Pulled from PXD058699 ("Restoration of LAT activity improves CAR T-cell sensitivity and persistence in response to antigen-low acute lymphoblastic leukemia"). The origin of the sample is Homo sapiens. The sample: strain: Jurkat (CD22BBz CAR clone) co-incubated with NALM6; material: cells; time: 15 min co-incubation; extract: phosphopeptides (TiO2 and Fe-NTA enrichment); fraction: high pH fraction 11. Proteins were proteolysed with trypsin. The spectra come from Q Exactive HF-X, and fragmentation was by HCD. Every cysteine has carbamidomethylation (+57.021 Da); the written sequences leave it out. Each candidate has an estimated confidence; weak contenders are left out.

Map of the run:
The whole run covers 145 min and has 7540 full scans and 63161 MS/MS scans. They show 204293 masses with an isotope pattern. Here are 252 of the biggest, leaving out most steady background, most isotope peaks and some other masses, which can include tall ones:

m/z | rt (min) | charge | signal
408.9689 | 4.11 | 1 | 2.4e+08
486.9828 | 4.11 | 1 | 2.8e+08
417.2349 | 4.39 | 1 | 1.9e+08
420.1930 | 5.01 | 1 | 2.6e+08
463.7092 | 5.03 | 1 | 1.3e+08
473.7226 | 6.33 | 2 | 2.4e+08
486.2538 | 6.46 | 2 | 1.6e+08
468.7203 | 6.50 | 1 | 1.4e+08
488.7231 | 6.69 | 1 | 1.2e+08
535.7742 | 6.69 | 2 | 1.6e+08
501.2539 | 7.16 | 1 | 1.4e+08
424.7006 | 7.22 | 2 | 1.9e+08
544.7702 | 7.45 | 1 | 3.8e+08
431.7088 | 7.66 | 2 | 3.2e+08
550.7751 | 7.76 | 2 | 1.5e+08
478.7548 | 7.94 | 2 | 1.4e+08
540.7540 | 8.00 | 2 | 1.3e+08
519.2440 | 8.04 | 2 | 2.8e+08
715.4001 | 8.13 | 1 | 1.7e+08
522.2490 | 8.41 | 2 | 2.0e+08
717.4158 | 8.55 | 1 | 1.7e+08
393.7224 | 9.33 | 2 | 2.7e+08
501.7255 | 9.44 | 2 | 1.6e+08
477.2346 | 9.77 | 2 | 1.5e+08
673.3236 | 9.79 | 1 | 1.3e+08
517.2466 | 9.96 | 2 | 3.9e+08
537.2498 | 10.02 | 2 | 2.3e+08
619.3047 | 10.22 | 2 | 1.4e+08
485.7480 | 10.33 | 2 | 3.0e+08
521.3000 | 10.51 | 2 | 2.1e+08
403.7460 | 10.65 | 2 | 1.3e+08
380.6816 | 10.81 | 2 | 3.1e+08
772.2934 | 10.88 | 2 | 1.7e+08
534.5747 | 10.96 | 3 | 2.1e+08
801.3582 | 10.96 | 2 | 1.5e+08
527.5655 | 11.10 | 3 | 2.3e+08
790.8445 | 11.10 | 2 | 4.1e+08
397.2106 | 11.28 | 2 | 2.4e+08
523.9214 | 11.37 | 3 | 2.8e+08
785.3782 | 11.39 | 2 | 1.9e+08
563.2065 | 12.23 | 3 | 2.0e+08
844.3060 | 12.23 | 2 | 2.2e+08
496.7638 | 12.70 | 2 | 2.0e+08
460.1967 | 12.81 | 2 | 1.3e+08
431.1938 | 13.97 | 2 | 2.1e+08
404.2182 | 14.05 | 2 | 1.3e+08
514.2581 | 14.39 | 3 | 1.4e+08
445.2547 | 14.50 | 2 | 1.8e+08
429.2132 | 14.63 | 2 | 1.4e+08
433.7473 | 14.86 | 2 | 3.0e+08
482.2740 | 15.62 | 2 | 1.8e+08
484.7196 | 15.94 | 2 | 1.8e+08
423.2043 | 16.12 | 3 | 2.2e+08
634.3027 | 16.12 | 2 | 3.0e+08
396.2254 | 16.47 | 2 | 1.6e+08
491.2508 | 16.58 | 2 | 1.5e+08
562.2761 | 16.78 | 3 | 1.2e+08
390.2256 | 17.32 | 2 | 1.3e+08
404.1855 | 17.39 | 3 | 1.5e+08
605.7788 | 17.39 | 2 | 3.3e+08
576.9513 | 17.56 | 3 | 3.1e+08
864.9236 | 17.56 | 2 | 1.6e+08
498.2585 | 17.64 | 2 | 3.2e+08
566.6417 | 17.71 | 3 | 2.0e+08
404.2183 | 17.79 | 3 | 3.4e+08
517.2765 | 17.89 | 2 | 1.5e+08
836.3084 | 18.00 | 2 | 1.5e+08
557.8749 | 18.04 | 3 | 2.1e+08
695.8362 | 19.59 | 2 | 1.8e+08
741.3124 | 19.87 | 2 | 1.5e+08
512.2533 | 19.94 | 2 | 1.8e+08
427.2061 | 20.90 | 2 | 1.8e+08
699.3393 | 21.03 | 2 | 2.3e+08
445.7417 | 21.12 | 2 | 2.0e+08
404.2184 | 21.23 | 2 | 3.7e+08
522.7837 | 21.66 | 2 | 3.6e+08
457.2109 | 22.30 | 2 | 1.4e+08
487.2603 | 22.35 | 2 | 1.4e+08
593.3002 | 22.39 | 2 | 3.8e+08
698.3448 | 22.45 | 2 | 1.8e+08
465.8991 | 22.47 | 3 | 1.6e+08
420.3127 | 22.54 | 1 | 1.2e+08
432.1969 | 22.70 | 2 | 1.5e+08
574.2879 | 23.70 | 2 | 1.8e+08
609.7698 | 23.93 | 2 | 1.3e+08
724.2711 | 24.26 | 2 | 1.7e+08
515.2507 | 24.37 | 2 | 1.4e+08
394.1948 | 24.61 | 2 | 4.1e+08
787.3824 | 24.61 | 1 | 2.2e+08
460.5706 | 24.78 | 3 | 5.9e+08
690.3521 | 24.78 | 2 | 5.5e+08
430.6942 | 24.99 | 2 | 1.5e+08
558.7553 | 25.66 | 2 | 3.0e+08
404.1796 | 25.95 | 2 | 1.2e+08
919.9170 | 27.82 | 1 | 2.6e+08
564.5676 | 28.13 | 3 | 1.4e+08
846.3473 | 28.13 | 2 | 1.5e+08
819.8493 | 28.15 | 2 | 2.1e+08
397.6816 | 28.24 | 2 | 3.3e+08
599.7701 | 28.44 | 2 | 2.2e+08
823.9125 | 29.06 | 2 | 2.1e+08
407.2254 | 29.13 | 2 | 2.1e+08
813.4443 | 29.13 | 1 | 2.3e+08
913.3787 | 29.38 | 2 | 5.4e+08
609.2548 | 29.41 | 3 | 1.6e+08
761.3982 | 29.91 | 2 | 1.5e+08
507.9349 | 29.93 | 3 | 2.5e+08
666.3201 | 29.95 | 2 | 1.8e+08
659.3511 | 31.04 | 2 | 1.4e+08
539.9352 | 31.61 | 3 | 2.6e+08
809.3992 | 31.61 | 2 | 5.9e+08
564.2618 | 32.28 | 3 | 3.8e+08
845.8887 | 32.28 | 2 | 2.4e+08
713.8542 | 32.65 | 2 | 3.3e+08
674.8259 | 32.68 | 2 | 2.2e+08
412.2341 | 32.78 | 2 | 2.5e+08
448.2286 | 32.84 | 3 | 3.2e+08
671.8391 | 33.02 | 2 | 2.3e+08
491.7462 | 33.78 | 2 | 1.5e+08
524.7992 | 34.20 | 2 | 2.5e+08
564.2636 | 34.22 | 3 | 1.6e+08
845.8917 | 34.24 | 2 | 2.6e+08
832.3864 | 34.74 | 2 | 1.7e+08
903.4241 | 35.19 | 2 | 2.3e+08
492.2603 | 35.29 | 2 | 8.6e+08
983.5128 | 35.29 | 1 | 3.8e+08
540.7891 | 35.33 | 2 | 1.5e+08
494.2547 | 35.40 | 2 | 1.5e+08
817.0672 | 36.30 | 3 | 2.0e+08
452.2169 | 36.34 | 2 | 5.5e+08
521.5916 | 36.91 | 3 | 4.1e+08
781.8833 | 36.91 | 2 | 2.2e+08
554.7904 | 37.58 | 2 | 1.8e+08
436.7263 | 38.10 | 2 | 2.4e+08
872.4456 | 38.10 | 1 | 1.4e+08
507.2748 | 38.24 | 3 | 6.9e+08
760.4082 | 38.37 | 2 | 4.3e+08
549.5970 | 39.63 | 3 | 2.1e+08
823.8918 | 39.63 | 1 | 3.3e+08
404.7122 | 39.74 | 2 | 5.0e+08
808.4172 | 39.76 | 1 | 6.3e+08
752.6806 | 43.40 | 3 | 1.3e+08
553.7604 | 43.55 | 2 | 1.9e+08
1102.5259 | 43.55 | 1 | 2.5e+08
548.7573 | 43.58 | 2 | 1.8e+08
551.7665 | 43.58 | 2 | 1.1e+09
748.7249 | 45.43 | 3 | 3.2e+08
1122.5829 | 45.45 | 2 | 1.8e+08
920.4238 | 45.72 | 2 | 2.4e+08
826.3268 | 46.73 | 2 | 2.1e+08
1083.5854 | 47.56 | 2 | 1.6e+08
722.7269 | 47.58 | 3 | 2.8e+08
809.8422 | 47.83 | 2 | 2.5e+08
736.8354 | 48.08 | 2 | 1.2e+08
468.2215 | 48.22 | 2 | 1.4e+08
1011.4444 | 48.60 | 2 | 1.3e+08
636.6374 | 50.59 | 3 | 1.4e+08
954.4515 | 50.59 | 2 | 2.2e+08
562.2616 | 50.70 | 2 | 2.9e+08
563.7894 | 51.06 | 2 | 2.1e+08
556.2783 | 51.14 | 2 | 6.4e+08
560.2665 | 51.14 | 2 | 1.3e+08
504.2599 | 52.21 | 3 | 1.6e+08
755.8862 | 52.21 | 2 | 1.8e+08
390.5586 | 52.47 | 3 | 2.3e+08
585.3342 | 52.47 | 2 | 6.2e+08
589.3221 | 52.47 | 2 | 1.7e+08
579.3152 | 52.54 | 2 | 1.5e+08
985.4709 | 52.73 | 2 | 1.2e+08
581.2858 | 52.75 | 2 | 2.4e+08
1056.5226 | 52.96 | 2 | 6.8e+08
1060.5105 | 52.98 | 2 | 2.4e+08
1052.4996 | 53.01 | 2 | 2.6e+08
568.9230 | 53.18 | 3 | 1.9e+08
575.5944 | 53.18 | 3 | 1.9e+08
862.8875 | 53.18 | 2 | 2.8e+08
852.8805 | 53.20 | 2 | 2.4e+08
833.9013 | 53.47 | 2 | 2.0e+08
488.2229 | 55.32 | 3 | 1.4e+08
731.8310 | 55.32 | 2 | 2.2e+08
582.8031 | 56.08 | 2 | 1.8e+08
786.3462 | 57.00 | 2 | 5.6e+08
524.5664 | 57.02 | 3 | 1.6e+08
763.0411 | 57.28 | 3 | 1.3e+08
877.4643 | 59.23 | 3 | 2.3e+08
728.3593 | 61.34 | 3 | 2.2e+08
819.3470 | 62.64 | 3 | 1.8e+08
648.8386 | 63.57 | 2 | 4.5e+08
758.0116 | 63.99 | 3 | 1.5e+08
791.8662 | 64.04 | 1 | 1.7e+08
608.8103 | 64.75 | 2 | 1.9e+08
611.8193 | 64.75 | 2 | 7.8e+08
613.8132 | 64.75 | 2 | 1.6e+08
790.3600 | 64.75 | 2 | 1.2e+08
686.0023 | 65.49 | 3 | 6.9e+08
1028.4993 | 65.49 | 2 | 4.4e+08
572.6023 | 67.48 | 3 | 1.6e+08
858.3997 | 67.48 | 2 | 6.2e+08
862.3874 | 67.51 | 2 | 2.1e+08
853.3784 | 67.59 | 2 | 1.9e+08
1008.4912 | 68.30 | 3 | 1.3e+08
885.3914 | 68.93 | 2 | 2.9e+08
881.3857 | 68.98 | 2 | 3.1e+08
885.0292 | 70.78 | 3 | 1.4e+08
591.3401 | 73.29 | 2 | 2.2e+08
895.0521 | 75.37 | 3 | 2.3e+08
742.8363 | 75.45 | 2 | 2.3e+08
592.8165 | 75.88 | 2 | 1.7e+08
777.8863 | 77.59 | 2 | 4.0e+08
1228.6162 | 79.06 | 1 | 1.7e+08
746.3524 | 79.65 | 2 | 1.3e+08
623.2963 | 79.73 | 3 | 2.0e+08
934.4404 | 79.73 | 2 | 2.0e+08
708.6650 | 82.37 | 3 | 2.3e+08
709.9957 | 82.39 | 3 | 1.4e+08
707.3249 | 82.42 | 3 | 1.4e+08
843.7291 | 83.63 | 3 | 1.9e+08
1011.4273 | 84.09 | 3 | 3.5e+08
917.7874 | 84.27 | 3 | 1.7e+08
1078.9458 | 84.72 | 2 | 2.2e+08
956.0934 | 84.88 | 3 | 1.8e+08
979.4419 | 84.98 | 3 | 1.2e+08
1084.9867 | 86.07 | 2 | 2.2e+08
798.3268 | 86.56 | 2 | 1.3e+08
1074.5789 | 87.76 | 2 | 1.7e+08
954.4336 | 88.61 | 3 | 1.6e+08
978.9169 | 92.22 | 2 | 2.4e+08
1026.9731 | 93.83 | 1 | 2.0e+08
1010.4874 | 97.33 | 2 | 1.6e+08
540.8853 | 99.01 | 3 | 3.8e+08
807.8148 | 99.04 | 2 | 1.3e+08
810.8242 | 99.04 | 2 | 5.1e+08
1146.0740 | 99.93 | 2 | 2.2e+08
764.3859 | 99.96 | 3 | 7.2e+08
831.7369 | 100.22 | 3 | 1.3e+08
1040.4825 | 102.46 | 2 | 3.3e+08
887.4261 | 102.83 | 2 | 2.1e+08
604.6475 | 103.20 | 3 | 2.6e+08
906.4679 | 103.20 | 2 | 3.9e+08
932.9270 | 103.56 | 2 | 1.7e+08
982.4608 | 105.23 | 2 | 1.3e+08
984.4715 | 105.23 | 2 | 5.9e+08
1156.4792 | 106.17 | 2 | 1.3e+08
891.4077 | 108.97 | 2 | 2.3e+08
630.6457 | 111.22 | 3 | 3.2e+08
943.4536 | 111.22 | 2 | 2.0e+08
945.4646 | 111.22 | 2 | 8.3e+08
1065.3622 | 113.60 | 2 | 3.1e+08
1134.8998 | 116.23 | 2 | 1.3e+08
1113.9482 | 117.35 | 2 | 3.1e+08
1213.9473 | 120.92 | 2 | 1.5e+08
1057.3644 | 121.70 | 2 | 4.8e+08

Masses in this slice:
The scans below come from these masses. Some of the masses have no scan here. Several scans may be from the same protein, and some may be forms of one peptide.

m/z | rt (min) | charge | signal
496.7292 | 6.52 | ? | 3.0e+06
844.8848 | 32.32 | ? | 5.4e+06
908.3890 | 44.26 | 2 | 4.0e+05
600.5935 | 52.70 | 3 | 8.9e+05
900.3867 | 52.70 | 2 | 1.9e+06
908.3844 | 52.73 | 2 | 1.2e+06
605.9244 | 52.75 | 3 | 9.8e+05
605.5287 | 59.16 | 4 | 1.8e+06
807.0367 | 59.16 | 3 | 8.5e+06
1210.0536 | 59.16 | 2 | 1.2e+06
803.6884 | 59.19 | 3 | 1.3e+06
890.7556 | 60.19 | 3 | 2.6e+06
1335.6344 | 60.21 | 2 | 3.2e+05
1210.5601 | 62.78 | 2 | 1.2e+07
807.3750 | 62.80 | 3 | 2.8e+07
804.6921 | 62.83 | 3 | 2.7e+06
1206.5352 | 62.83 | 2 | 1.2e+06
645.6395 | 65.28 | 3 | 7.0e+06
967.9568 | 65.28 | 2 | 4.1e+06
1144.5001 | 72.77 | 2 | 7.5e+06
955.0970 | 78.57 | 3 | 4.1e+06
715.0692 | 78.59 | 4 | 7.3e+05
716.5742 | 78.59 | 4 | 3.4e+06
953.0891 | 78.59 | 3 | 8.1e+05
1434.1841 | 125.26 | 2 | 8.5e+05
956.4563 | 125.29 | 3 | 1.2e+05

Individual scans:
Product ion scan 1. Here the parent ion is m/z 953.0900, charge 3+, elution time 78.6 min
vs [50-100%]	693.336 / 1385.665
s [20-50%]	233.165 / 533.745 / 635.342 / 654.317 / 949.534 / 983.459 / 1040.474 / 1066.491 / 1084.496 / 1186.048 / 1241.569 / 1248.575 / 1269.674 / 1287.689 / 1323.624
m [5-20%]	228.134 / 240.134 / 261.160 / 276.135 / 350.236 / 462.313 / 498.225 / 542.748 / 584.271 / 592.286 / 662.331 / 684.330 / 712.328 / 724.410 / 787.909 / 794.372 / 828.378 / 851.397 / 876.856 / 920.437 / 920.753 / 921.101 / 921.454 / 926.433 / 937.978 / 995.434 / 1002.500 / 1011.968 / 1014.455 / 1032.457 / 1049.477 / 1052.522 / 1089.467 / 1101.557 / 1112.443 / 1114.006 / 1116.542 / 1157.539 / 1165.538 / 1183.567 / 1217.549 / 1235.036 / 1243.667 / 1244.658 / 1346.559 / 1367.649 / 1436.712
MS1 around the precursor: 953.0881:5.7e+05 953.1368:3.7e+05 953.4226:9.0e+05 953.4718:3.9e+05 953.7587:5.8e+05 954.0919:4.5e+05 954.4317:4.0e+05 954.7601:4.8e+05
What each peak is: a2 233.165, b2 261.160, y5 654.317, b6-H2O 662.331, b8 794.372, y7-H3PO4 851.397, y13(2+) 876.856, parent-H3PO4(3+) 920.437, y16-H3PO4(2+) 983.459, y17-H3PO4(2+) 1011.968, y8-H3PO4 1014.455, y16(2+) 1032.457, y18-H3PO4(2+) 1040.474, y18(2+) 1089.467, y8 1112.443, y19-H3PO4(2+) 1114.006, y20-H3PO4(2+) 1157.539, y21-H3PO4(2+) 1186.048, y21(2+) 1235.036, y10-H3PO4 1248.575, y23-H3PO4(2+) 1323.624, y10 1346.559
Ranking:
  IFQGSFGGPTLYENPHYQS(+79.97)PNMHR [very high]
From: Ribosome biogenesis protein BRX1 homolog (BRIX1, Q8TDN6)

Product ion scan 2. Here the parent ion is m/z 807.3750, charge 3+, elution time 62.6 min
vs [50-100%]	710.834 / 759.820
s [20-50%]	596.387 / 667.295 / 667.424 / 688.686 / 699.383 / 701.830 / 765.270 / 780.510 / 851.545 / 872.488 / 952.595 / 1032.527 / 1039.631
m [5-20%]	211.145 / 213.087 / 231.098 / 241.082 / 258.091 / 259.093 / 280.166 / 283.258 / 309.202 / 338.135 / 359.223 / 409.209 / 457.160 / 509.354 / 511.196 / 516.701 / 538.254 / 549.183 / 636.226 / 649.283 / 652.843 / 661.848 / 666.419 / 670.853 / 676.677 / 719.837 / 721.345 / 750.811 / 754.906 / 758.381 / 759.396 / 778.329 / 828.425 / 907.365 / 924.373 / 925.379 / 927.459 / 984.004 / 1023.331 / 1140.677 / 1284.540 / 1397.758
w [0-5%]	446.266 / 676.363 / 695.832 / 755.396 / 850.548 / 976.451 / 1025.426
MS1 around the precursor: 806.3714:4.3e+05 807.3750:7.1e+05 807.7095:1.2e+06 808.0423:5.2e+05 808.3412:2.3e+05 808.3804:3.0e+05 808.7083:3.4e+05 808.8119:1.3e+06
What each peak is: int(PL) 211.145, a2 231.098, b2-H2O 241.082, int(PC) 258.091, b2 259.093, y2 283.258, b3-H2O 338.135, int(PEK(+4.03)) 359.223, y4 509.354, b5-H3PO4 538.254, y5 596.387, b5 636.226, b6-H3PO4 667.295, y6 667.424, y13(2+) 699.383, y19(3+) 721.345, y14-H2O(2+) 754.906, y14-NH3(2+) 755.396, b6 765.270, y7 780.510, y15(2+) 828.425, y8 851.545, b8-H3PO4 925.379, y17-H3PO4(2+) 927.459, y9 952.595, y17(2+) 976.451, y18-H3PO4(2+) 984.004, y19-H3PO4(2+) 1032.527, y10 1039.631, y11 1140.677, y13 1397.758
Ranking:
  EEPLS(+79.97)EEEPCTSTAIASPEK(+4.03)K(+4.03) [very high]
From: Nucleolar protein 58 (NOP58, Q9Y2X3)

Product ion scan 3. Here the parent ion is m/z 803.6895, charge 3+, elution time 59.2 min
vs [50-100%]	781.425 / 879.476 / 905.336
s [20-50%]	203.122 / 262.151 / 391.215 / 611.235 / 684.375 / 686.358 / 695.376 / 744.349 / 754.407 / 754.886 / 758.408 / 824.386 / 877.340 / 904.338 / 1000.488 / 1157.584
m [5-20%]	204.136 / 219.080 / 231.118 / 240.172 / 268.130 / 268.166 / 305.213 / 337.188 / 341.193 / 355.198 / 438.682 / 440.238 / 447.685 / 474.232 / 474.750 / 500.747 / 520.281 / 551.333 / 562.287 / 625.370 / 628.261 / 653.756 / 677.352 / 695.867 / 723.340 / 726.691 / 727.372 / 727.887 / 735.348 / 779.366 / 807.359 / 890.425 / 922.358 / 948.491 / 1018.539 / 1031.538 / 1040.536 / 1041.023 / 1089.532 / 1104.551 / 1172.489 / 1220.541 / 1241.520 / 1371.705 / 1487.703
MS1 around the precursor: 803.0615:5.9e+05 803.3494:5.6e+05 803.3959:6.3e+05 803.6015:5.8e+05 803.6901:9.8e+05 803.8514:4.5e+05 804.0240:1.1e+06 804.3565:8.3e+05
What each peak is: y2 204.136, int(PGL) 268.166, y3 341.193, int(PGLS) 355.198, y9(2+) 440.238, y10-H3PO4(2+) 474.750, y5 551.333, b6-H3PO4 628.261, y7 695.376, y15-H2O(2+) 735.348, y15(2+) 744.349, b8-H3PO4 824.386, b17-H2O(2+) 877.340, y9 879.476, b8-H2O 904.338, b8-NH3 905.336, b8 922.358, y10-H3PO4 948.491, b11-NH3 1172.489, y12 1220.541, y15 1487.703
Ranking:
  QGGRCS(+79.97)PVPGLSSS(+79.97)PSGSPLHGK [high]
From: BCAS3 microtubule associated cell migration factor (BCAS3, Q9H6U6)

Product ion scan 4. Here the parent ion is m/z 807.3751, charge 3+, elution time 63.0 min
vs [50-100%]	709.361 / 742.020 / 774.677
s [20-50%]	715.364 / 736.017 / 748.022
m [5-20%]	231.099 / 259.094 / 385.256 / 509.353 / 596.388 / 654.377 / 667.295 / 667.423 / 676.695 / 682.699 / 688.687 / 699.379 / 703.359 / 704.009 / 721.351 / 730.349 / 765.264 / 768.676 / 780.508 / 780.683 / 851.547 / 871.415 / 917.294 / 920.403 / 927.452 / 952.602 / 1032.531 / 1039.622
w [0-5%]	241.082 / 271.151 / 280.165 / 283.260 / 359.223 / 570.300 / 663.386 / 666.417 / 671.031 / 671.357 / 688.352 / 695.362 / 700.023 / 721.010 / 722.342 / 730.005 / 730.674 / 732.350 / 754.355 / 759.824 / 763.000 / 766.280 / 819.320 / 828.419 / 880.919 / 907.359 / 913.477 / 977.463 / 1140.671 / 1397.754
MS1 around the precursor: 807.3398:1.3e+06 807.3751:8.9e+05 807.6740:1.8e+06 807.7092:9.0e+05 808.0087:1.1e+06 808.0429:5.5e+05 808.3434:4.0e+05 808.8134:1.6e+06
The same precursor as scan 2 and at about the same time. The peaks in common include scan 2's y7, y8, y9, y10, y11, y13, y13(2+) and y15(2+).
What each peak is: a2 231.099, b2-H2O 241.082, b2 259.094, y2 283.260, y4 509.353, y5 596.388, b6-H3PO4 667.295, y6 667.423, y13(2+) 699.379, b6 765.264, y7 780.508, y15(2+) 828.419, y8 851.547, y17-H3PO4(2+) 927.452, y9 952.602, y19-H3PO4(2+) 1032.531, y10 1039.622, y11 1140.671, y13 1397.754
Ranking:
  EEPLS(+79.97)EEEPCTSTAIASPEK(+4.03)K(+4.03) [very high]
From: Nucleolar protein 58 (NOP58, Q9Y2X3)

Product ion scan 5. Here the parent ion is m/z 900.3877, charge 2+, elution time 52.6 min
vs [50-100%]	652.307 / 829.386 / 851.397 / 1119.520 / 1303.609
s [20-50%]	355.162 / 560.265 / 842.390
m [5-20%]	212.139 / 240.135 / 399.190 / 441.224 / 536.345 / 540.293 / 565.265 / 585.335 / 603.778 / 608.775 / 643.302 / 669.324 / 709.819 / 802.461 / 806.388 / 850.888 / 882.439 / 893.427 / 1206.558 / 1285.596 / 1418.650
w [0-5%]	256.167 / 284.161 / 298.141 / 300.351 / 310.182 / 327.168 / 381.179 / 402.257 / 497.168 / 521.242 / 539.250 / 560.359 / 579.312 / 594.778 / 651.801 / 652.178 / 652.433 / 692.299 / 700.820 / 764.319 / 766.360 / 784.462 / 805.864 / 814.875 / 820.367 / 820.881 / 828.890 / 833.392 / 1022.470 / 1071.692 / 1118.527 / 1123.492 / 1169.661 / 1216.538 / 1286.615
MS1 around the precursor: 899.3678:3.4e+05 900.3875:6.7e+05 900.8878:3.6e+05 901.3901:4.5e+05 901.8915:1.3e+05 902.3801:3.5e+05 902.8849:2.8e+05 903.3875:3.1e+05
What each peak is: b3-H3PO4 284.161, y2 310.182, b4-H3PO4 399.190, y3 441.224, b4 497.168, y4 540.293, y9(2+) 560.265, y10-H2O(2+) 594.778, y10(2+) 603.778, y11-H2O(2+) 643.302, y11(2+) 652.307, y5 669.324, y12-H2O(2+) 700.820, y12(2+) 709.819, y13(2+) 766.360, y6 806.388, parent-H3PO4(2+) 851.397, y7 893.427, y8 1022.470, y9 1119.520, y10 1206.558, y11-H2O 1285.596, y11 1303.609, y12 1418.650
Ranking:
  T(+79.97)SIDPSPESHEVMER(+6.02) [low]
  TS(+79.97)IDPSPESHEVMER(+6.02) [low]
Positional isomers that this scan does not fully resolve.
From: Shugoshin 2 (SGO2, Q562F6)

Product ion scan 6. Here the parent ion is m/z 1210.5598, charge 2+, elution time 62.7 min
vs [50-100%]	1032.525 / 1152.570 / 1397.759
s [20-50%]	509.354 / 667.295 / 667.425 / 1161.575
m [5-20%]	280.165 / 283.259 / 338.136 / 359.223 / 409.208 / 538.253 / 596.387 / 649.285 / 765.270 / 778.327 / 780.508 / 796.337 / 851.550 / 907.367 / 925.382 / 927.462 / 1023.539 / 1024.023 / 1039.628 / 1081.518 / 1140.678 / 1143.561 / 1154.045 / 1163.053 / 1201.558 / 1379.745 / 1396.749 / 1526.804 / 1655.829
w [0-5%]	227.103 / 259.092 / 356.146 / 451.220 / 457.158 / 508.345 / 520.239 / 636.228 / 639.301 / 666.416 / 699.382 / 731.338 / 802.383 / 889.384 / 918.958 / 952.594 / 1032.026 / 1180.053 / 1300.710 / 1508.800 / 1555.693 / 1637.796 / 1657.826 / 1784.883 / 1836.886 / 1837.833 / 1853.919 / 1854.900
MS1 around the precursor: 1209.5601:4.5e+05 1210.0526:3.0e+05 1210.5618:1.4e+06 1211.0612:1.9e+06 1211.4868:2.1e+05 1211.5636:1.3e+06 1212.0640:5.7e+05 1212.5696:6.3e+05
The same neutral mass as scan 4, in a different charge state and at about the same time. Recurring here: that scan's y6, y7, y8, y9, y10, y11, y13 and y13(2+).
What each peak is: int(EP) 227.103, b2 259.092, y2 283.259, b3-H2O 338.136, b3 356.146, int(PEK(+4.03)) 359.223, b4-H2O 451.220, y4 509.354, b5-H3PO4 538.253, y5 596.387, b5 636.228, b6-H3PO4 667.295, y6 667.425, y13(2+) 699.382, b6 765.270, y7 780.508, b7-H3PO4 796.337, y8 851.550, b8-H3PO4 925.382, y17-H3PO4(2+) 927.462, y9 952.594, y19-H3PO4(2+) 1032.525, y10 1039.628, y19(2+) 1081.518, y11 1140.678, parent-H3PO4(2+) 1161.575, parent-H2O(2+) 1201.558, y12 1300.710, y13-H2O 1379.745, y13 1397.759, y14-H2O 1508.800, y14 1526.804, y15 1655.829, y16 1784.883, y17-H3PO4 1853.919
Ranking:
  EEPLS(+79.97)EEEPCTSTAIASPEK(+4.03)K(+4.03) [very high]
From: Nucleolar protein 58 (NOP58, Q9Y2X3)

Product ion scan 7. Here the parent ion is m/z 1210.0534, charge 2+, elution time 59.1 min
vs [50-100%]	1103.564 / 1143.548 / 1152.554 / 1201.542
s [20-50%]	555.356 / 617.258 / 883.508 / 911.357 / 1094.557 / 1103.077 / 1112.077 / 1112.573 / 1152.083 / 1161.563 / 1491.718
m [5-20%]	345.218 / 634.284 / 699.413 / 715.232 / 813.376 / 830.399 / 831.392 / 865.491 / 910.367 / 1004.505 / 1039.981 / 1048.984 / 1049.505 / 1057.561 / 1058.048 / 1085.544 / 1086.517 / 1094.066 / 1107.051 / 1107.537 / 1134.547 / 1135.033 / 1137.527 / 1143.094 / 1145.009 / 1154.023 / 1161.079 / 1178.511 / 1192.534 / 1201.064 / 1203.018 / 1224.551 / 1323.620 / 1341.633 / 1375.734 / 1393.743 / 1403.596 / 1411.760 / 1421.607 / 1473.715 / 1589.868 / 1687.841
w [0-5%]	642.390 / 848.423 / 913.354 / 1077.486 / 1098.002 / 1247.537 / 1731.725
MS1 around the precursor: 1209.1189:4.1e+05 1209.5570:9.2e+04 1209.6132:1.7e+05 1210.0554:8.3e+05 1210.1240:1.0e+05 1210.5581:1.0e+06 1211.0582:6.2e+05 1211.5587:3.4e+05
What each peak is: y3 345.218, y5 555.356, b6-H3PO4 634.284, y6 642.390, y7 699.413, b6-NH3 715.232, b8-H3PO4 830.399, y9-H2O 865.491, b8-H2O 910.367, b8-NH3 911.357, y11 1137.527, b11-NH3 1178.511, parent-NH3(2+) 1201.542, y12 1224.551, y15-H3PO4 1393.743, y15-H2O 1473.715, y15 1491.718, y17-H3PO4 1589.868, y17 1687.841
Ranking:
  QGGR(+6.02)CS(+79.97)PVPGLSSS(+79.97)PSGSPLHGK(+4.03) [moderate]
  QGGR(+6.02)CS(+79.97)PVPGLS(+79.97)SSPSGSPLHGK(+4.03) [very low]
Positional isomers that this scan does not fully resolve.
From: BCAS3 microtubule associated cell migration factor (BCAS3, Q9H6U6)

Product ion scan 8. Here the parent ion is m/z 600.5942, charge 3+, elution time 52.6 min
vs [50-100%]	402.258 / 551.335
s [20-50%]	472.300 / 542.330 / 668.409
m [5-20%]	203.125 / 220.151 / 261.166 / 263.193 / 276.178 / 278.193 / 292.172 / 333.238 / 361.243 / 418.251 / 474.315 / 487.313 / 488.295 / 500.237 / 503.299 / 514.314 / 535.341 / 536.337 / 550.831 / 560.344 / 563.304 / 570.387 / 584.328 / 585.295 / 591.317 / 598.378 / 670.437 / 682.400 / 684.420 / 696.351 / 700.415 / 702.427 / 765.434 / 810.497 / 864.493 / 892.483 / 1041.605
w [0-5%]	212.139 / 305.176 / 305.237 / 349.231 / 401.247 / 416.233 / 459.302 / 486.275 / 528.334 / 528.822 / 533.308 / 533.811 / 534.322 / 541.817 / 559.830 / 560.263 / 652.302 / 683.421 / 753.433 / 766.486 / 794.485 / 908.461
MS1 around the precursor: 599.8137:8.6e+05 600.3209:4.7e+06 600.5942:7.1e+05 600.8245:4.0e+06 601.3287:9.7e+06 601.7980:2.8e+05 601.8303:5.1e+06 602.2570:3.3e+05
What each peak is: y2-H2O 292.172, y9(2+) 560.263, y11(2+) 652.302
Ranking:
  TS(+79.97)IDPSPESHEVMER(+6.02) [very low]
  TSIDPS(+79.97)PESHEVMER(+6.02) [very low]
  T(+79.97)SIDPSPESHEVMER(+6.02) [very low]
Positional isomers that this scan does not fully resolve.
From: Shugoshin 2 (SGO2, Q562F6), if the peptide is right

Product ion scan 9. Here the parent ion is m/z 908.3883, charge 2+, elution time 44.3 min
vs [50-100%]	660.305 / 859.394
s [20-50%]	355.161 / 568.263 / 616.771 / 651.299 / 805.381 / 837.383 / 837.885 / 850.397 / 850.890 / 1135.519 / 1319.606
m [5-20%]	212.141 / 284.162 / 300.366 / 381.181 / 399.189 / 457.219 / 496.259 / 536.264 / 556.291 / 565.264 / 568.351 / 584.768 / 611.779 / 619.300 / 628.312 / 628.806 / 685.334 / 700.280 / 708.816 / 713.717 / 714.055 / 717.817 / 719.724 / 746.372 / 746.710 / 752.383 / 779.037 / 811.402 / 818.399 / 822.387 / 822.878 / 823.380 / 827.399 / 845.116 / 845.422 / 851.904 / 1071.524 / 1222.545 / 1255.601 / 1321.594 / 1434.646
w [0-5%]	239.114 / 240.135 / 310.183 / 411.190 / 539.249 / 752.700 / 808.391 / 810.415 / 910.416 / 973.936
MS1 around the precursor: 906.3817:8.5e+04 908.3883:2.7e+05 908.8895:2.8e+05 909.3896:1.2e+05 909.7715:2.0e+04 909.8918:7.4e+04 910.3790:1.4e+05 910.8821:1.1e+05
What each peak is: b3-H3PO4 284.162, y2 310.183, b4-H3PO4 399.189, int(PSPE) 411.190, y3 457.219, y9-CH4SO(2+) 536.264, y4 556.291, y9(2+) 568.263, y10(2+) 611.779, y11-H2O(2+) 651.299, y11(2+) 660.305, y5 685.334, y12-H2O(2+) 708.816, y12(2+) 717.817, y6 822.387, y7-CH4SO 845.422, parent-H3PO4(2+) 859.394, y9-CH4SO 1071.524, y9 1135.519, y10 1222.545, y11-CH4SO 1255.601, y11 1319.606, y12 1434.646
Ranking:
  T(+79.97)SIDPSPESHEVM(+15.99)ER(+6.02) [moderate]
  TS(+79.97)IDPSPESHEVM(+15.99)ER(+6.02) [very low]
Positional isomers that this scan does not fully resolve.
From: Shugoshin 2 (SGO2, Q562F6)

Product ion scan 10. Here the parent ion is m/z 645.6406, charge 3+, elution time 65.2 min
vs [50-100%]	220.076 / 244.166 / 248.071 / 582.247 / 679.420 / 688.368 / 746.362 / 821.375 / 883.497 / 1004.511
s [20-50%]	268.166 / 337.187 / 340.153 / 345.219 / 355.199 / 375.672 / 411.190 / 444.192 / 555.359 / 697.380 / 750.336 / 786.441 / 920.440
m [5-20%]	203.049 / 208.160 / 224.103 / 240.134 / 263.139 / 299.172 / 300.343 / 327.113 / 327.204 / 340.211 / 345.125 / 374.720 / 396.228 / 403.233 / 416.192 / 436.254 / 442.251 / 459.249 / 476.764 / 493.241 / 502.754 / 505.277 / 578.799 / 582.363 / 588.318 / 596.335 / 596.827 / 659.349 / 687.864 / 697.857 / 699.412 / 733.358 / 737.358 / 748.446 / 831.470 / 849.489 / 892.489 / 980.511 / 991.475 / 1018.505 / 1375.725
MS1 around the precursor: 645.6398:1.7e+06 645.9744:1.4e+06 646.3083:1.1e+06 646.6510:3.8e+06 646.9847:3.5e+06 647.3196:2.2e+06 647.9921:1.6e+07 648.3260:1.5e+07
What each peak is: y2 208.160, a2 220.076, b2 248.071, int(PGL) 268.166, b3-H2O 327.113, b3 345.125, y3 345.219, int(PGLS) 355.199, y9(2+) 442.251, b4 444.192, y10-H3PO4(2+) 476.764, y5 555.359, y15-H3PO4(2+) 697.380, y7 699.412, y15-H2O(2+) 737.358, y15(2+) 746.362, y8 786.441, y9 883.497
Ranking:
  CSPVPGLSSS(+79.97)PSGSPLHGK(+4.03) [high]
  CSPVPGLS(+79.97)SSPSGSPLHGK(+4.03) [very low]
Positional isomers that this scan does not fully resolve.
From: BCAS3 microtubule associated cell migration factor (BCAS3, Q9H6U6)

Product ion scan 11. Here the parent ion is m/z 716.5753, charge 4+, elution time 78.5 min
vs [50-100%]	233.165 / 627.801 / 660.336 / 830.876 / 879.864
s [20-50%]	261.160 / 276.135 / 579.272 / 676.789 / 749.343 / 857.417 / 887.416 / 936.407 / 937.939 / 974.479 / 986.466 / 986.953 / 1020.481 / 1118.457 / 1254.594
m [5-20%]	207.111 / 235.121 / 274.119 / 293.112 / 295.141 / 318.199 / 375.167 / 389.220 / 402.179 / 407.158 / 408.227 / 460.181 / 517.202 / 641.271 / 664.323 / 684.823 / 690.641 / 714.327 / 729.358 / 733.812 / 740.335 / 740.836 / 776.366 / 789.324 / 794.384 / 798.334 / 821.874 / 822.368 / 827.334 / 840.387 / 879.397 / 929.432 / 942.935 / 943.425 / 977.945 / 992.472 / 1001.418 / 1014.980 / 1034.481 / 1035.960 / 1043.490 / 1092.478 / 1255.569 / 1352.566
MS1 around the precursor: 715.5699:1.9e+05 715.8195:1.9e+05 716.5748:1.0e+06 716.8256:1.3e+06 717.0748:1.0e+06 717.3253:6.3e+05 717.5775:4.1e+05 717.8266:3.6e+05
Compared with scan 1, this peptide measures about 6.02 Da heavier. Shared peaks include scan 1's b2 and b8. Shifted by that mass, divided by the ion's charge: that scan's y5 to 660.336, y8 to 1118.457, y10 to 1352.566, y13(2+) to 879.864, y18(2+) to 1092.478.
What each peak is: a2 233.165, int(PH) 235.121, b2 261.160, int(FQ) 276.135, int(YE) 293.112, y2 318.199, b3 389.220, int(YEN) 407.158, y9-H3PO4(2+) 579.272, y10-H3PO4(2+) 627.801, y5 660.336, y10(2+) 676.789, y11-H3PO4(2+) 684.823, y16(3+) 690.641, y6-H3PO4 729.358, y11(2+) 733.812, y12-H3PO4(2+) 749.343, y12-H2O(2+) 789.324, b8 794.384, y12(2+) 798.334, y6 827.334, y13-H3PO4(2+) 830.876, y7-H3PO4 857.417, y13(2+) 879.864, y14-H3PO4(2+) 887.416, y14(2+) 936.407, y15-H3PO4(2+) 937.939, b10-H2O 974.479, y16-H3PO4(2+) 986.466, y17-H3PO4(2+) 1014.980, y8-H3PO4 1020.481, y18-H3PO4(2+) 1043.490, y18(2+) 1092.478, y8 1118.457, y10-H3PO4 1254.594, y10 1352.566
Ranking:
  IFQGSFGGPTLYENPHYQS(+79.97)PNMHR(+6.02) [very high]
From: Ribosome biogenesis protein BRX1 homolog (BRIX1, Q8TDN6)

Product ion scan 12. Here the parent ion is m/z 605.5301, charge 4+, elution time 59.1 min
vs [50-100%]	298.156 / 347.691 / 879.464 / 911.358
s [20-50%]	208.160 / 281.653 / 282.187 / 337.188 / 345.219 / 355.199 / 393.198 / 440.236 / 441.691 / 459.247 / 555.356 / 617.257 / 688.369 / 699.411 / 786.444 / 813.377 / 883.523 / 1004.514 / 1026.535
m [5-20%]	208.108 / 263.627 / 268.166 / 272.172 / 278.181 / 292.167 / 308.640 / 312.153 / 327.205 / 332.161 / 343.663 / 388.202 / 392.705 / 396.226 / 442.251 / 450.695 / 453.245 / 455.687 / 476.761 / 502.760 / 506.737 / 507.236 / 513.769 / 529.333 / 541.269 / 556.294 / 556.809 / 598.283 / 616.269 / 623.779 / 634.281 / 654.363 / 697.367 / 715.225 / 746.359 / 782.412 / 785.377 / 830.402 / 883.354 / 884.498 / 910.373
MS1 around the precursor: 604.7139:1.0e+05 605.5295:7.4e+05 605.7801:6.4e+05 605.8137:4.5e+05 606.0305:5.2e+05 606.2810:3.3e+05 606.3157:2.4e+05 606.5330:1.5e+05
Against scan 10, the neutral mass is about 484.19 Da heavier. Recurring here: that scan's y2, y3, y5, y7, y8, y9(2+) and y15(2+).
What each peak is: y2 208.160, int(PGL) 268.166, y5(2+) 278.181, y3 345.219, int(PGLS) 355.199, b4-NH3 388.202, y9(2+) 442.251, b8-H2O(2+) 455.687, y10-H3PO4(2+) 476.761, y5 555.356, b6-H3PO4 634.281, y15-H3PO4(2+) 697.367, y7 699.411, y15(2+) 746.359, y8 786.444, b8-H3PO4 830.402, b8-H2O 910.373, b8-NH3 911.358
Ranking:
  QGGR(+6.02)CS(+79.97)PVPGLSSS(+79.97)PSGSPLHGK(+4.03) [moderate]
  QGGR(+6.02)CS(+79.97)PVPGLS(+79.97)SSPSGSPLHGK(+4.03) [very low]
Positional isomers that this scan does not fully resolve.
From: BCAS3 microtubule associated cell migration factor (BCAS3, Q9H6U6)

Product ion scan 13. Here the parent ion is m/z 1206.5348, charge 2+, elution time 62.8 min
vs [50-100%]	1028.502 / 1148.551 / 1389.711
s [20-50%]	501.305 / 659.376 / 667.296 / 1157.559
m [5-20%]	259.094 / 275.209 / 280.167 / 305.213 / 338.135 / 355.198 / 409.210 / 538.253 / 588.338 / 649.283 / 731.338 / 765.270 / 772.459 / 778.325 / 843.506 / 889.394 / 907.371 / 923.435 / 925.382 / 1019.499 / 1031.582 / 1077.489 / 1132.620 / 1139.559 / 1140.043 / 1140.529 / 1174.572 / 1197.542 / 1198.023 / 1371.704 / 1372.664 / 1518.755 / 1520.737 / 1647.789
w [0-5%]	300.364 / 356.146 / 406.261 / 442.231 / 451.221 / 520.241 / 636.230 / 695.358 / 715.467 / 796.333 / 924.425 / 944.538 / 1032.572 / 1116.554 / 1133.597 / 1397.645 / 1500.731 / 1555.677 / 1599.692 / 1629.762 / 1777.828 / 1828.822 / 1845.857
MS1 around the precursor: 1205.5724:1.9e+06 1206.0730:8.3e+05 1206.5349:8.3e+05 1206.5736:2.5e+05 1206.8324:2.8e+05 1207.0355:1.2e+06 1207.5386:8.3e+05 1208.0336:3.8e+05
Compared with scan 2, this peptide measures about 8.05 Da lighter. The peaks in common include scan 2's b2, b5 and b6. Moved by the same mass: scan 2's y2 to 275.209, y4 to 501.305, y5 to 588.338, y6 to 659.376, y7 to 772.459.
What each peak is: b2 259.094, y2 275.209, b3-H2O 338.135, int(PEK) 355.198, b3 356.146, int(SPEK) 442.231, b4-H2O 451.221, y4 501.305, b5-H3PO4 538.253, y5 588.338, b5 636.230, y6 659.376, b6-H3PO4 667.296, y13(2+) 695.358, b6 765.270, y7 772.459, b7-H3PO4 796.333, y17-H3PO4(2+) 923.435, b8-H3PO4 925.382, y9 944.538, y19-H3PO4(2+) 1028.502, y10 1031.582, y19(2+) 1077.489, y11 1132.620, parent-NH3(2+) 1198.023, y13-H2O 1371.704, y13 1389.711, y14-H2O 1500.731, y14 1518.755, y15 1647.789, y17-H3PO4 1845.857
Ranking:
  EEPLS(+79.97)EEEPCTSTAIASPEKK [very high]
From: Nucleolar protein 58 (NOP58, Q9Y2X3)

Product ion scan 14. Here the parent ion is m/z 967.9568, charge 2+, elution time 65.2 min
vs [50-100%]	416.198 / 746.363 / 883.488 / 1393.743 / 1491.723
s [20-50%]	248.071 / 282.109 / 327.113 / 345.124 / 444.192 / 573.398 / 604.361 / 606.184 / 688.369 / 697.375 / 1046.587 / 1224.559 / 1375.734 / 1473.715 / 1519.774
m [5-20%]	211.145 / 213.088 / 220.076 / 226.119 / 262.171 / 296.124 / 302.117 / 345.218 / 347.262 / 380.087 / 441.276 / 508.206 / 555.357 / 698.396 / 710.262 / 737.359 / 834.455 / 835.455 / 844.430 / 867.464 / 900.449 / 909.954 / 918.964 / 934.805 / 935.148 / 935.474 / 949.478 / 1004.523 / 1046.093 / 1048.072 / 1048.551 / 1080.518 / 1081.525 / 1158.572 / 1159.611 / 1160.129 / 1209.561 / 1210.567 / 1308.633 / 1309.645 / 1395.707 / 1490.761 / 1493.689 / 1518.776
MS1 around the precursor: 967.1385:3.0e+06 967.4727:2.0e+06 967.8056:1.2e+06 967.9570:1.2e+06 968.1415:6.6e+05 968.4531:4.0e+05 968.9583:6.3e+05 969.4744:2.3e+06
Same neutral mass as scan 10, at another charge and at about the same time. Recurring here: that scan's b2, b3, b4, y3, y5, y9 and y15(2+).
What each peak is: int(PL) 211.145, a2 220.076, b2 248.071, b3-H2O 327.113, b3 345.124, y3 345.218, a4 416.198, y4-NH3 441.276, b4 444.192, y5 555.357, y15-H3PO4(2+) 697.375, y15-H2O(2+) 737.359, y15(2+) 746.363, y17(2+) 844.430, y9 883.488, parent-H3PO4(2+) 918.964, y12 1224.559, y15-H3PO4 1393.743, y15-H2O 1473.715, y15 1491.723
Ranking:
  CSPVPGLSSS(+79.97)PSGSPLHGK(+4.03) [moderate]
  CSPVPGLS(+79.97)SSPSGSPLHGK(+4.03) [very low]
  CSPVPGLSS(+79.97)SPSGSPLHGK(+4.03) [very low]
Positional isomers that this scan does not fully resolve.
From: BCAS3 microtubule associated cell migration factor (BCAS3, Q9H6U6)

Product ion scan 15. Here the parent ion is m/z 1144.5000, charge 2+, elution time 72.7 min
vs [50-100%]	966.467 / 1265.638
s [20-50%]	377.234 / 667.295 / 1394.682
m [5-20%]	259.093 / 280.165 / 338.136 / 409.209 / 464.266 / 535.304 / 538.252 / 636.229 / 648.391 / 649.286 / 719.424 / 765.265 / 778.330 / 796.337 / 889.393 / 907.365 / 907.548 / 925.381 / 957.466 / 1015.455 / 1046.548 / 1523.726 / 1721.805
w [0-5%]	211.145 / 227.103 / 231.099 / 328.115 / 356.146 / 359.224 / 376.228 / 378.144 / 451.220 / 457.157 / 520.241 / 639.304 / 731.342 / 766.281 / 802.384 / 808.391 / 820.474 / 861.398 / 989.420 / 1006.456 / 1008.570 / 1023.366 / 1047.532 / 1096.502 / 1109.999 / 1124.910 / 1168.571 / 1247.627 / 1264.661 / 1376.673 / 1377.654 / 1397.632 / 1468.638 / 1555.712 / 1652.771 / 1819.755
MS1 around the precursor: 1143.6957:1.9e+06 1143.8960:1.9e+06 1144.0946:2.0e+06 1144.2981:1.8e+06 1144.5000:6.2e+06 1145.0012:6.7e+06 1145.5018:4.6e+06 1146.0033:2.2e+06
Against scan 2, the neutral mass is about 132.12 Da lighter. Recurring here: scan 2's b2, b5 and b6. Moved by the same mass: scan 2's y4 to 377.234 (y3 here), y5 to 464.266 (y4 here), y6 to 535.304 (y5 here), y7 to 648.391 (y6 here), y8 to 719.424 (y7 here).
What each peak is: int(PL) 211.145, int(EP) 227.103, a2 231.099, b2 259.093, b3-H2O 338.136, b3 356.146, y3-H2O 359.224, y3 377.234, int(PLS(+79.97)) 378.144, b4-H2O 451.220, y4 464.266, y5 535.304, b5-H3PO4 538.252, b5 636.229, y6 648.391, b6-H3PO4 667.295, y7 719.424, b6 765.265, b7-H3PO4 796.337, y8 820.474, y16-H3PO4(2+) 861.398, b8-H3PO4 925.381, y18-H3PO4(2+) 966.467, y18-H2O(2+) 1006.456, y18(2+) 1015.455, b8 1023.366, y12-H2O 1247.627, y12 1265.638, y13-H2O 1376.673, y13-NH3 1377.654, y13 1394.682, y14 1523.726, y15 1652.771, y16 1819.755
Ranking:
  EEPLS(+79.97)EEEPCTSTAIASPEK(+4.03) [very high]
From: Nucleolar protein 58 (NOP58, Q9Y2X3)

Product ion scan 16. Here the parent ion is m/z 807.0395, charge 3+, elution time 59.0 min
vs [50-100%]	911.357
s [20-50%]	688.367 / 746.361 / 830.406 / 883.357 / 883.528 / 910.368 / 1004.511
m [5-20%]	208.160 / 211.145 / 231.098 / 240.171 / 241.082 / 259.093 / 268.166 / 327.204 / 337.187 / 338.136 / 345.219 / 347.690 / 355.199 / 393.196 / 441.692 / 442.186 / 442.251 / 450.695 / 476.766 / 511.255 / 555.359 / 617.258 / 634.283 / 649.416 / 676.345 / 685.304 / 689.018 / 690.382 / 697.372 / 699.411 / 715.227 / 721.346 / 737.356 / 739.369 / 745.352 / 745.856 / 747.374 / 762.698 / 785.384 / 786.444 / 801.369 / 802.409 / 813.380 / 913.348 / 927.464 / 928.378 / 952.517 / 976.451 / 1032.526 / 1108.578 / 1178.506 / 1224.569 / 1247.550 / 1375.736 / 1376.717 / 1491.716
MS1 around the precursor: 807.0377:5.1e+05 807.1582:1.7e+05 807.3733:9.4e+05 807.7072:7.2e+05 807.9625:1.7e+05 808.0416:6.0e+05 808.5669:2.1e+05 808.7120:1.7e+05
Relative to scan 10, the neutral mass is about 484.20 Da heavier. Shared peaks include that scan's y2, y3, y5, y7, y8, y9(2+) and y15(2+). Moved by the same mass: scan 10's b4 to 928.378 (b8 here).
What each peak is: y2 208.160, int(PL) 211.145, int(PGL) 268.166, y3 345.219, int(PGLS) 355.199, y9(2+) 442.251, y10-H3PO4(2+) 476.766, y5 555.359, b6-H3PO4 634.283, b13(2+) 685.304, y15-H3PO4(2+) 697.372, y7 699.411, b6-NH3 715.227, y15-H2O(2+) 737.356, y15(2+) 746.361, y8 786.444, parent-NH3(3+) 801.369, b8-H3PO4 830.406, b8-H2O 910.368, b8-NH3 911.357, b9-H3PO4 927.464, b8 928.378, y10-H3PO4 952.517, b11-NH3 1178.506, y12 1224.569, y15 1491.716
Ranking:
  QGGR(+6.02)CS(+79.97)PVPGLSSS(+79.97)PSGSPLHGK(+4.03) [high]
From: BCAS3 microtubule associated cell migration factor (BCAS3, Q9H6U6)

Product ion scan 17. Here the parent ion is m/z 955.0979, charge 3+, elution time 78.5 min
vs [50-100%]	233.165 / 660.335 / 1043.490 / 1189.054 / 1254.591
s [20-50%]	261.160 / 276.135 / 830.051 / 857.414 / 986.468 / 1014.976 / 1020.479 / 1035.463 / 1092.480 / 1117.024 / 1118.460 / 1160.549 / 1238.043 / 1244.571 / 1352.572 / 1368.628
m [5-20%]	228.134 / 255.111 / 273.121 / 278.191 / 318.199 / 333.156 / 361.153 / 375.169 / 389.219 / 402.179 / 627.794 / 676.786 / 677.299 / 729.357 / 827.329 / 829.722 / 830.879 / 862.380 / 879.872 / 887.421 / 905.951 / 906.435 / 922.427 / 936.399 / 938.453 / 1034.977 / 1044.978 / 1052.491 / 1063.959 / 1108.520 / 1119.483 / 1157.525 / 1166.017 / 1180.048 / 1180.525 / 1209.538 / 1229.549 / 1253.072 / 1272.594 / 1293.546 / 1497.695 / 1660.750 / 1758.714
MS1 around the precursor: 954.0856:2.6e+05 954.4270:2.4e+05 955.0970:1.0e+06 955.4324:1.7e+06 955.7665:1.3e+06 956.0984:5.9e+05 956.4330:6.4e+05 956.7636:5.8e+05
Same neutral mass as scan 11, at another charge and at about the same time. The peaks in common include that scan's y5, y6, y8, y10, y10(2+), y13(2+), y14(2+) and y18(2+).
What each peak is: a2 233.165, int(QGS-H2O) 255.111, b2 261.160, int(QGS) 273.121, int(FQ) 276.135, y2 318.199, int(FQG) 333.156, b3 389.219, y10-H3PO4(2+) 627.794, y5 660.335, y10(2+) 676.786, y6-H3PO4 729.357, y6 827.329, y13-H3PO4(2+) 830.879, y7-H3PO4 857.414, y13(2+) 879.872, y14-H3PO4(2+) 887.421, parent-H3PO4(3+) 922.427, y14(2+) 936.399, y16-H3PO4(2+) 986.468, y17-H3PO4(2+) 1014.976, y8-H3PO4 1020.479, y16(2+) 1035.463, y18-H3PO4(2+) 1043.490, y17(2+) 1063.959, y18(2+) 1092.480, y19-H3PO4(2+) 1117.024, y8 1118.460, y9-H3PO4 1157.525, y20-H3PO4(2+) 1160.549, y19(2+) 1166.017, y21-H3PO4(2+) 1189.054, y20(2+) 1209.538, y21(2+) 1238.043, y22-H3PO4(2+) 1253.072, y10-H3PO4 1254.591, y22-NH3(2+) 1293.546, y10 1352.572, y11-H3PO4 1368.628, y12-H3PO4 1497.695, y13-H3PO4 1660.750, y13 1758.714
Ranking:
  IFQGSFGGPTLYENPHYQS(+79.97)PNMHR(+6.02) [very high]
From: Ribosome biogenesis protein BRX1 homolog (BRIX1, Q8TDN6)

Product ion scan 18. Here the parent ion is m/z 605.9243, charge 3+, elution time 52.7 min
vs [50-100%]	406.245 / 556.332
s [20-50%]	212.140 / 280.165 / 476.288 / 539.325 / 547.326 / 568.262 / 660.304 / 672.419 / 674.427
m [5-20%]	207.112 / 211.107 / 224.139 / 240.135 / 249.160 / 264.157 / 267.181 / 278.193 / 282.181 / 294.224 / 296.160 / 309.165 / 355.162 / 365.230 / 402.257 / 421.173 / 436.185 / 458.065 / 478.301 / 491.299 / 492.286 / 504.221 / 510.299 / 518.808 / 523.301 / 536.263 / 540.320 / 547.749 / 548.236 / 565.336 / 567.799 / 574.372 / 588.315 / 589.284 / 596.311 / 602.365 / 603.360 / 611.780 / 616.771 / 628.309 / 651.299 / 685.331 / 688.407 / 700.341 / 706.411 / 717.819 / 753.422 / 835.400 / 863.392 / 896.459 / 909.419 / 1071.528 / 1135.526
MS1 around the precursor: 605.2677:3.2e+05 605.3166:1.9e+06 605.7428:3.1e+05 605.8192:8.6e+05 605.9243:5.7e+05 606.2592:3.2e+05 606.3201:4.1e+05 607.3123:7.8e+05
What each peak is: y4-CH4SO 492.286, y9-CH4SO(2+) 536.263, y9(2+) 568.262, y10(2+) 611.780, y11-CH4SO(2+) 628.309, y11-H2O(2+) 651.299, y11(2+) 660.304, y5 685.331, y12(2+) 717.819, y7 909.419, y9 1135.526
Ranking:
  TS(+79.97)IDPSPESHEVM(+15.99)ER(+6.02) [low]
  T(+79.97)SIDPSPESHEVM(+15.99)ER(+6.02) [very low]
Positional isomers that this scan does not fully resolve.
From: Shugoshin 2 (SGO2, Q562F6), if the peptide is right

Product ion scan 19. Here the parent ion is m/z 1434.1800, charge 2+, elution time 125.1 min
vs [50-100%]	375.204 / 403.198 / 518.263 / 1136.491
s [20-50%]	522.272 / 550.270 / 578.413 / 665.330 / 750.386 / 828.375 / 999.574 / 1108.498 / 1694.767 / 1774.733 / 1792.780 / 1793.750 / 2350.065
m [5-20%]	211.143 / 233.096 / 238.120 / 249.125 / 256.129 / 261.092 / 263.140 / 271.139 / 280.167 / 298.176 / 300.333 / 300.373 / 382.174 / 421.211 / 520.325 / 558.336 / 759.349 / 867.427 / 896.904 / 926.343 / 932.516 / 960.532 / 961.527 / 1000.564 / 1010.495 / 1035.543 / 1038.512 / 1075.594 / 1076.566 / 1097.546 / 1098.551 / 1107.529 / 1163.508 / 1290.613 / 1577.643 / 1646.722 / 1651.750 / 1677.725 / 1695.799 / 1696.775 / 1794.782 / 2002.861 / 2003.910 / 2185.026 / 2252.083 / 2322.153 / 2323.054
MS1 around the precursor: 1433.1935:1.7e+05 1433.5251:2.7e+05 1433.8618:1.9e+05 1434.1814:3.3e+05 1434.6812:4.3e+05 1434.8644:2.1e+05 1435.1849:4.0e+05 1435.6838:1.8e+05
What each peak is: int(PL) 211.143, int(PTG-H2O) 238.120, int(PTG) 256.129, y2 263.140, int(PLS-H2O) 280.167, int(PLS) 298.176, y4-H2O 403.198, y4 421.211, y5 518.263, y6 665.330, b6 759.349, b7-H3PO4 828.375, b7 926.343, y9-H2O 960.532, y9-H2O 13C 961.527, b9-H3PO4 1038.512, y10 1075.594, a9 1108.498, b9 1136.491, b13 1577.643, b14-H2O 1646.722, b15-H3PO4 1694.767, b15-H2O 1774.733, b15 1792.780, b17 2002.861, b19-H2O 2185.026, b20-H3PO4 2252.083, b20 2350.065
Ranking:
  NFDGYR(+6.02)S(+79.97)PLPTNESQPLSLFPTGFP [high]
From: BCAS3 microtubule associated cell migration factor (BCAS3, Q9H6U6)

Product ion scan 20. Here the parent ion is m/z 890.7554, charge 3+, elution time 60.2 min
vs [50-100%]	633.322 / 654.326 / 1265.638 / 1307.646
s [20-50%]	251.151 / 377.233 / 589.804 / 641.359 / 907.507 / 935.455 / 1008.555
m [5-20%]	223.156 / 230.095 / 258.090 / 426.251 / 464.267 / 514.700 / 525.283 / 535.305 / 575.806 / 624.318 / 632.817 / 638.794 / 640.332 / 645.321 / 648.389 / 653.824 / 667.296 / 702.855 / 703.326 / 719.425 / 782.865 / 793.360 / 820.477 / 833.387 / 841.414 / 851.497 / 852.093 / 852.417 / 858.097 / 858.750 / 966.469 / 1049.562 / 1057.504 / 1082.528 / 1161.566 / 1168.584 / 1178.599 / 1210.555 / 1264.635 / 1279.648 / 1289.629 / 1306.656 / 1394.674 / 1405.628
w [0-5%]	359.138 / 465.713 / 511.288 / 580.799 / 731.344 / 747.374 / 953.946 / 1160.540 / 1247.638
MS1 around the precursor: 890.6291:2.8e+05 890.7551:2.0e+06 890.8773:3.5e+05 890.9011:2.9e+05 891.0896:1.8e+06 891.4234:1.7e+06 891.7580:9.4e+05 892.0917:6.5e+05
Relative to scan 15, this peptide measures about 382.26 Da heavier. Shared peaks include scan 15's y3, y4, y5, y6, y7, y8, y12 and y13. Moved by the same mass: that scan's b2 to 641.359 (b5 here), b8 to 1405.628 (b11 here).
What each peak is: a2 223.156, int(PC-CO) 230.095, b2 251.151, int(PC) 258.090, int(PCT) 359.138, y3 377.233, b7(2+) 426.251, y4 464.267, b9-H3PO4(2+) 525.283, y5 535.305, b10-H3PO4(2+) 589.804, y12(2+) 633.322, b10(2+) 638.794, b5 641.359, y6 648.389, b11-H3PO4(2+) 654.326, b12-H3PO4(2+) 702.855, y7 719.425, b13-H3PO4(2+) 782.865, y8 820.477, b14-H3PO4(2+) 833.387, b7 851.497, parent-H3PO4(3+) 858.097, y9 907.507, y18-H3PO4(2+) 966.469, y10 1008.555, b9-H3PO4 1049.562, y21-H3PO4(2+) 1161.566, y11 1168.584, b10-H3PO4 1178.599, y21(2+) 1210.555, y12-H2O 1247.638, y12 1265.638, b11-H3PO4 1307.646, y13 1394.674, b11 1405.628
Ranking:
  HIK(+4.03)EEPLS(+79.97)EEEPCTSTAIASPEK(+4.03) [very high]
From: Nucleolar protein 58 (NOP58, Q9Y2X3)

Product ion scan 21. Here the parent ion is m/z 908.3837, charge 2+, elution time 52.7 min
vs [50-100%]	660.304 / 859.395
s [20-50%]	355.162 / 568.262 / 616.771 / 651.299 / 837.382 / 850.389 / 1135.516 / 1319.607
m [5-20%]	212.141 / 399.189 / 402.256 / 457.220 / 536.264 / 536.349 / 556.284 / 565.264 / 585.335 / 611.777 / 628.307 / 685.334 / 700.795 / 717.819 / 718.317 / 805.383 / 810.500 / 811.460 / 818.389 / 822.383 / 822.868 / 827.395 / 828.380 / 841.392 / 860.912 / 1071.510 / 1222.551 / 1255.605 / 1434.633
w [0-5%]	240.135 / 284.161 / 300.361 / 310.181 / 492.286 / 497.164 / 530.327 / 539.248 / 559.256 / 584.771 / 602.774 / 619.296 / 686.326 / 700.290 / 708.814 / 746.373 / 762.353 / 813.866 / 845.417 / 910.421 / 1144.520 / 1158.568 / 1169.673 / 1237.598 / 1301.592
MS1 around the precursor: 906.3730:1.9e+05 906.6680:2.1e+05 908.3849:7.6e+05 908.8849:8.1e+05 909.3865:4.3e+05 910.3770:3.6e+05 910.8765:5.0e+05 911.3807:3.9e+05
What each peak is: b3-H3PO4 284.161, y2 310.181, b4-H3PO4 399.189, y3 457.220, y4-CH4SO 492.286, b4 497.164, y9-CH4SO(2+) 536.264, y4 556.284, y9-H2O(2+) 559.256, y9(2+) 568.262, y10-H2O(2+) 602.774, y10(2+) 611.777, y11-CH4SO(2+) 628.307, y11-H2O(2+) 651.299, y11(2+) 660.304, y5 685.334, y12-H2O(2+) 708.814, y12(2+) 717.819, y12(2+) 13C 718.317, y6 822.383, y7-CH4SO 845.417, parent-H3PO4(2+) 859.395, y9 1135.516, y10 1222.551, y11-CH4SO 1255.605, y11-H2O 1301.592, y11 1319.607, y12 1434.633
Ranking:
  T(+79.97)SIDPSPESHEVM(+15.99)ER(+6.02) [low]
  TS(+79.97)IDPSPESHEVM(+15.99)ER(+6.02) [low]
Positional isomers that this scan does not fully resolve.
From: Shugoshin 2 (SGO2, Q562F6)

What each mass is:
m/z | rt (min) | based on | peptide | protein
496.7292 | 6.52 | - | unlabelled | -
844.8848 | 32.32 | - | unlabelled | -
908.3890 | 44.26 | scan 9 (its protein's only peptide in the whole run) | T(+79.97)SIDPSPESHEVM(+15.99)ER(+6.02) (site uncertain) | SGO2 (rests on one peptide)
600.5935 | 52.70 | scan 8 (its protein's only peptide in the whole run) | TS(+79.97)IDPSPESHEVMER(+6.02) (only a guess) | SGO2, if the peptide is right (rests on one peptide)
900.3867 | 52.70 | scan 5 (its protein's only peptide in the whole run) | T(+79.97)SIDPSPESHEVMER(+6.02) (site uncertain) | SGO2 (rests on one peptide)
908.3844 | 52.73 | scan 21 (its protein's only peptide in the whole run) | T(+79.97)SIDPSPESHEVM(+15.99)ER(+6.02) (site uncertain) | SGO2 (rests on one peptide)
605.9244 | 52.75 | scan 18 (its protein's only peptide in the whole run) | TS(+79.97)IDPSPESHEVM(+15.99)ER(+6.02) (only a guess) | SGO2, if the peptide is right (rests on one peptide)
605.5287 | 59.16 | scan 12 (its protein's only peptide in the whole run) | QGGR(+6.02)CS(+79.97)PVPGLSSS(+79.97)PSGSPLHGK(+4.03) (site uncertain) | BCAS3 (rests on one peptide)
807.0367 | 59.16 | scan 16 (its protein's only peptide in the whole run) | QGGR(+6.02)CS(+79.97)PVPGLSSS(+79.97)PSGSPLHGK(+4.03) | BCAS3 (rests on one peptide)
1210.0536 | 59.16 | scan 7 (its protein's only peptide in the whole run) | QGGR(+6.02)CS(+79.97)PVPGLSSS(+79.97)PSGSPLHGK(+4.03) (site uncertain) | BCAS3 (rests on one peptide)
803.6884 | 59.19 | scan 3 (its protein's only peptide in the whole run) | QGGRCS(+79.97)PVPGLSSS(+79.97)PSGSPLHGK | BCAS3 (rests on one peptide)
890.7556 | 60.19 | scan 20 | HIK(+4.03)EEPLS(+79.97)EEEPCTSTAIASPEK(+4.03) | NOP58
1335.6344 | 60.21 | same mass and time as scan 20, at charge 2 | HIK(+4.03)EEPLS(+79.97)EEEPCTSTAIASPEK(+4.03) | NOP58
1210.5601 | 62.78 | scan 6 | EEPLS(+79.97)EEEPCTSTAIASPEK(+4.03)K(+4.03) | NOP58
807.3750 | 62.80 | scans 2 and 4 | EEPLS(+79.97)EEEPCTSTAIASPEK(+4.03)K(+4.03) | NOP58
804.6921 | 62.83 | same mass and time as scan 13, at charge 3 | EEPLS(+79.97)EEEPCTSTAIASPEKK | NOP58
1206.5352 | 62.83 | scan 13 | EEPLS(+79.97)EEEPCTSTAIASPEKK | NOP58
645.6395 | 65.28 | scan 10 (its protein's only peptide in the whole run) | CSPVPGLSSS(+79.97)PSGSPLHGK(+4.03) (site uncertain) | BCAS3 (rests on one peptide)
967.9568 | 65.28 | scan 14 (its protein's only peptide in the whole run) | CSPVPGLSSS(+79.97)PSGSPLHGK(+4.03) (site uncertain) | BCAS3 (rests on one peptide)
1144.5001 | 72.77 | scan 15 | EEPLS(+79.97)EEEPCTSTAIASPEK(+4.03) | NOP58
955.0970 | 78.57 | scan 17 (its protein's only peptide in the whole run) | IFQGSFGGPTLYENPHYQS(+79.97)PNMHR(+6.02) | BRIX1 (rests on one peptide)
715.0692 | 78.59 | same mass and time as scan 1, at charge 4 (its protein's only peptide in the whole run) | IFQGSFGGPTLYENPHYQS(+79.97)PNMHR | BRIX1 (rests on one peptide)
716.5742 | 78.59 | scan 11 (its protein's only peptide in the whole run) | IFQGSFGGPTLYENPHYQS(+79.97)PNMHR(+6.02) | BRIX1 (rests on one peptide)
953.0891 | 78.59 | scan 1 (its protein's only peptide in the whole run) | IFQGSFGGPTLYENPHYQS(+79.97)PNMHR | BRIX1 (rests on one peptide)
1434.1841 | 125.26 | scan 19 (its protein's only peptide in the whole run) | NFDGYR(+6.02)S(+79.97)PLPTNESQPLSLFPTGFP | BCAS3 (rests on one peptide)
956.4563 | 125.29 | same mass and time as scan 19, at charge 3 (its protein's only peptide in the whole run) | NFDGYR(+6.02)S(+79.97)PLPTNESQPLSLFPTGFP | BCAS3 (rests on one peptide)

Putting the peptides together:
- Scans 2, 4, 6, 13, 15 and 20: 3 peptides of Nucleolar protein 58 (NOP58, Q9Y2X3). These scans cover residues 495-518 of its 529 residues.
- Scans 3, 7, 10, 12, 14, 16 and 19: 3 peptides of BCAS3 microtubule associated cell migration factor (BCAS3, Q9H6U6). These scans cover residues 475-497 and 904-928 of its 928 residues.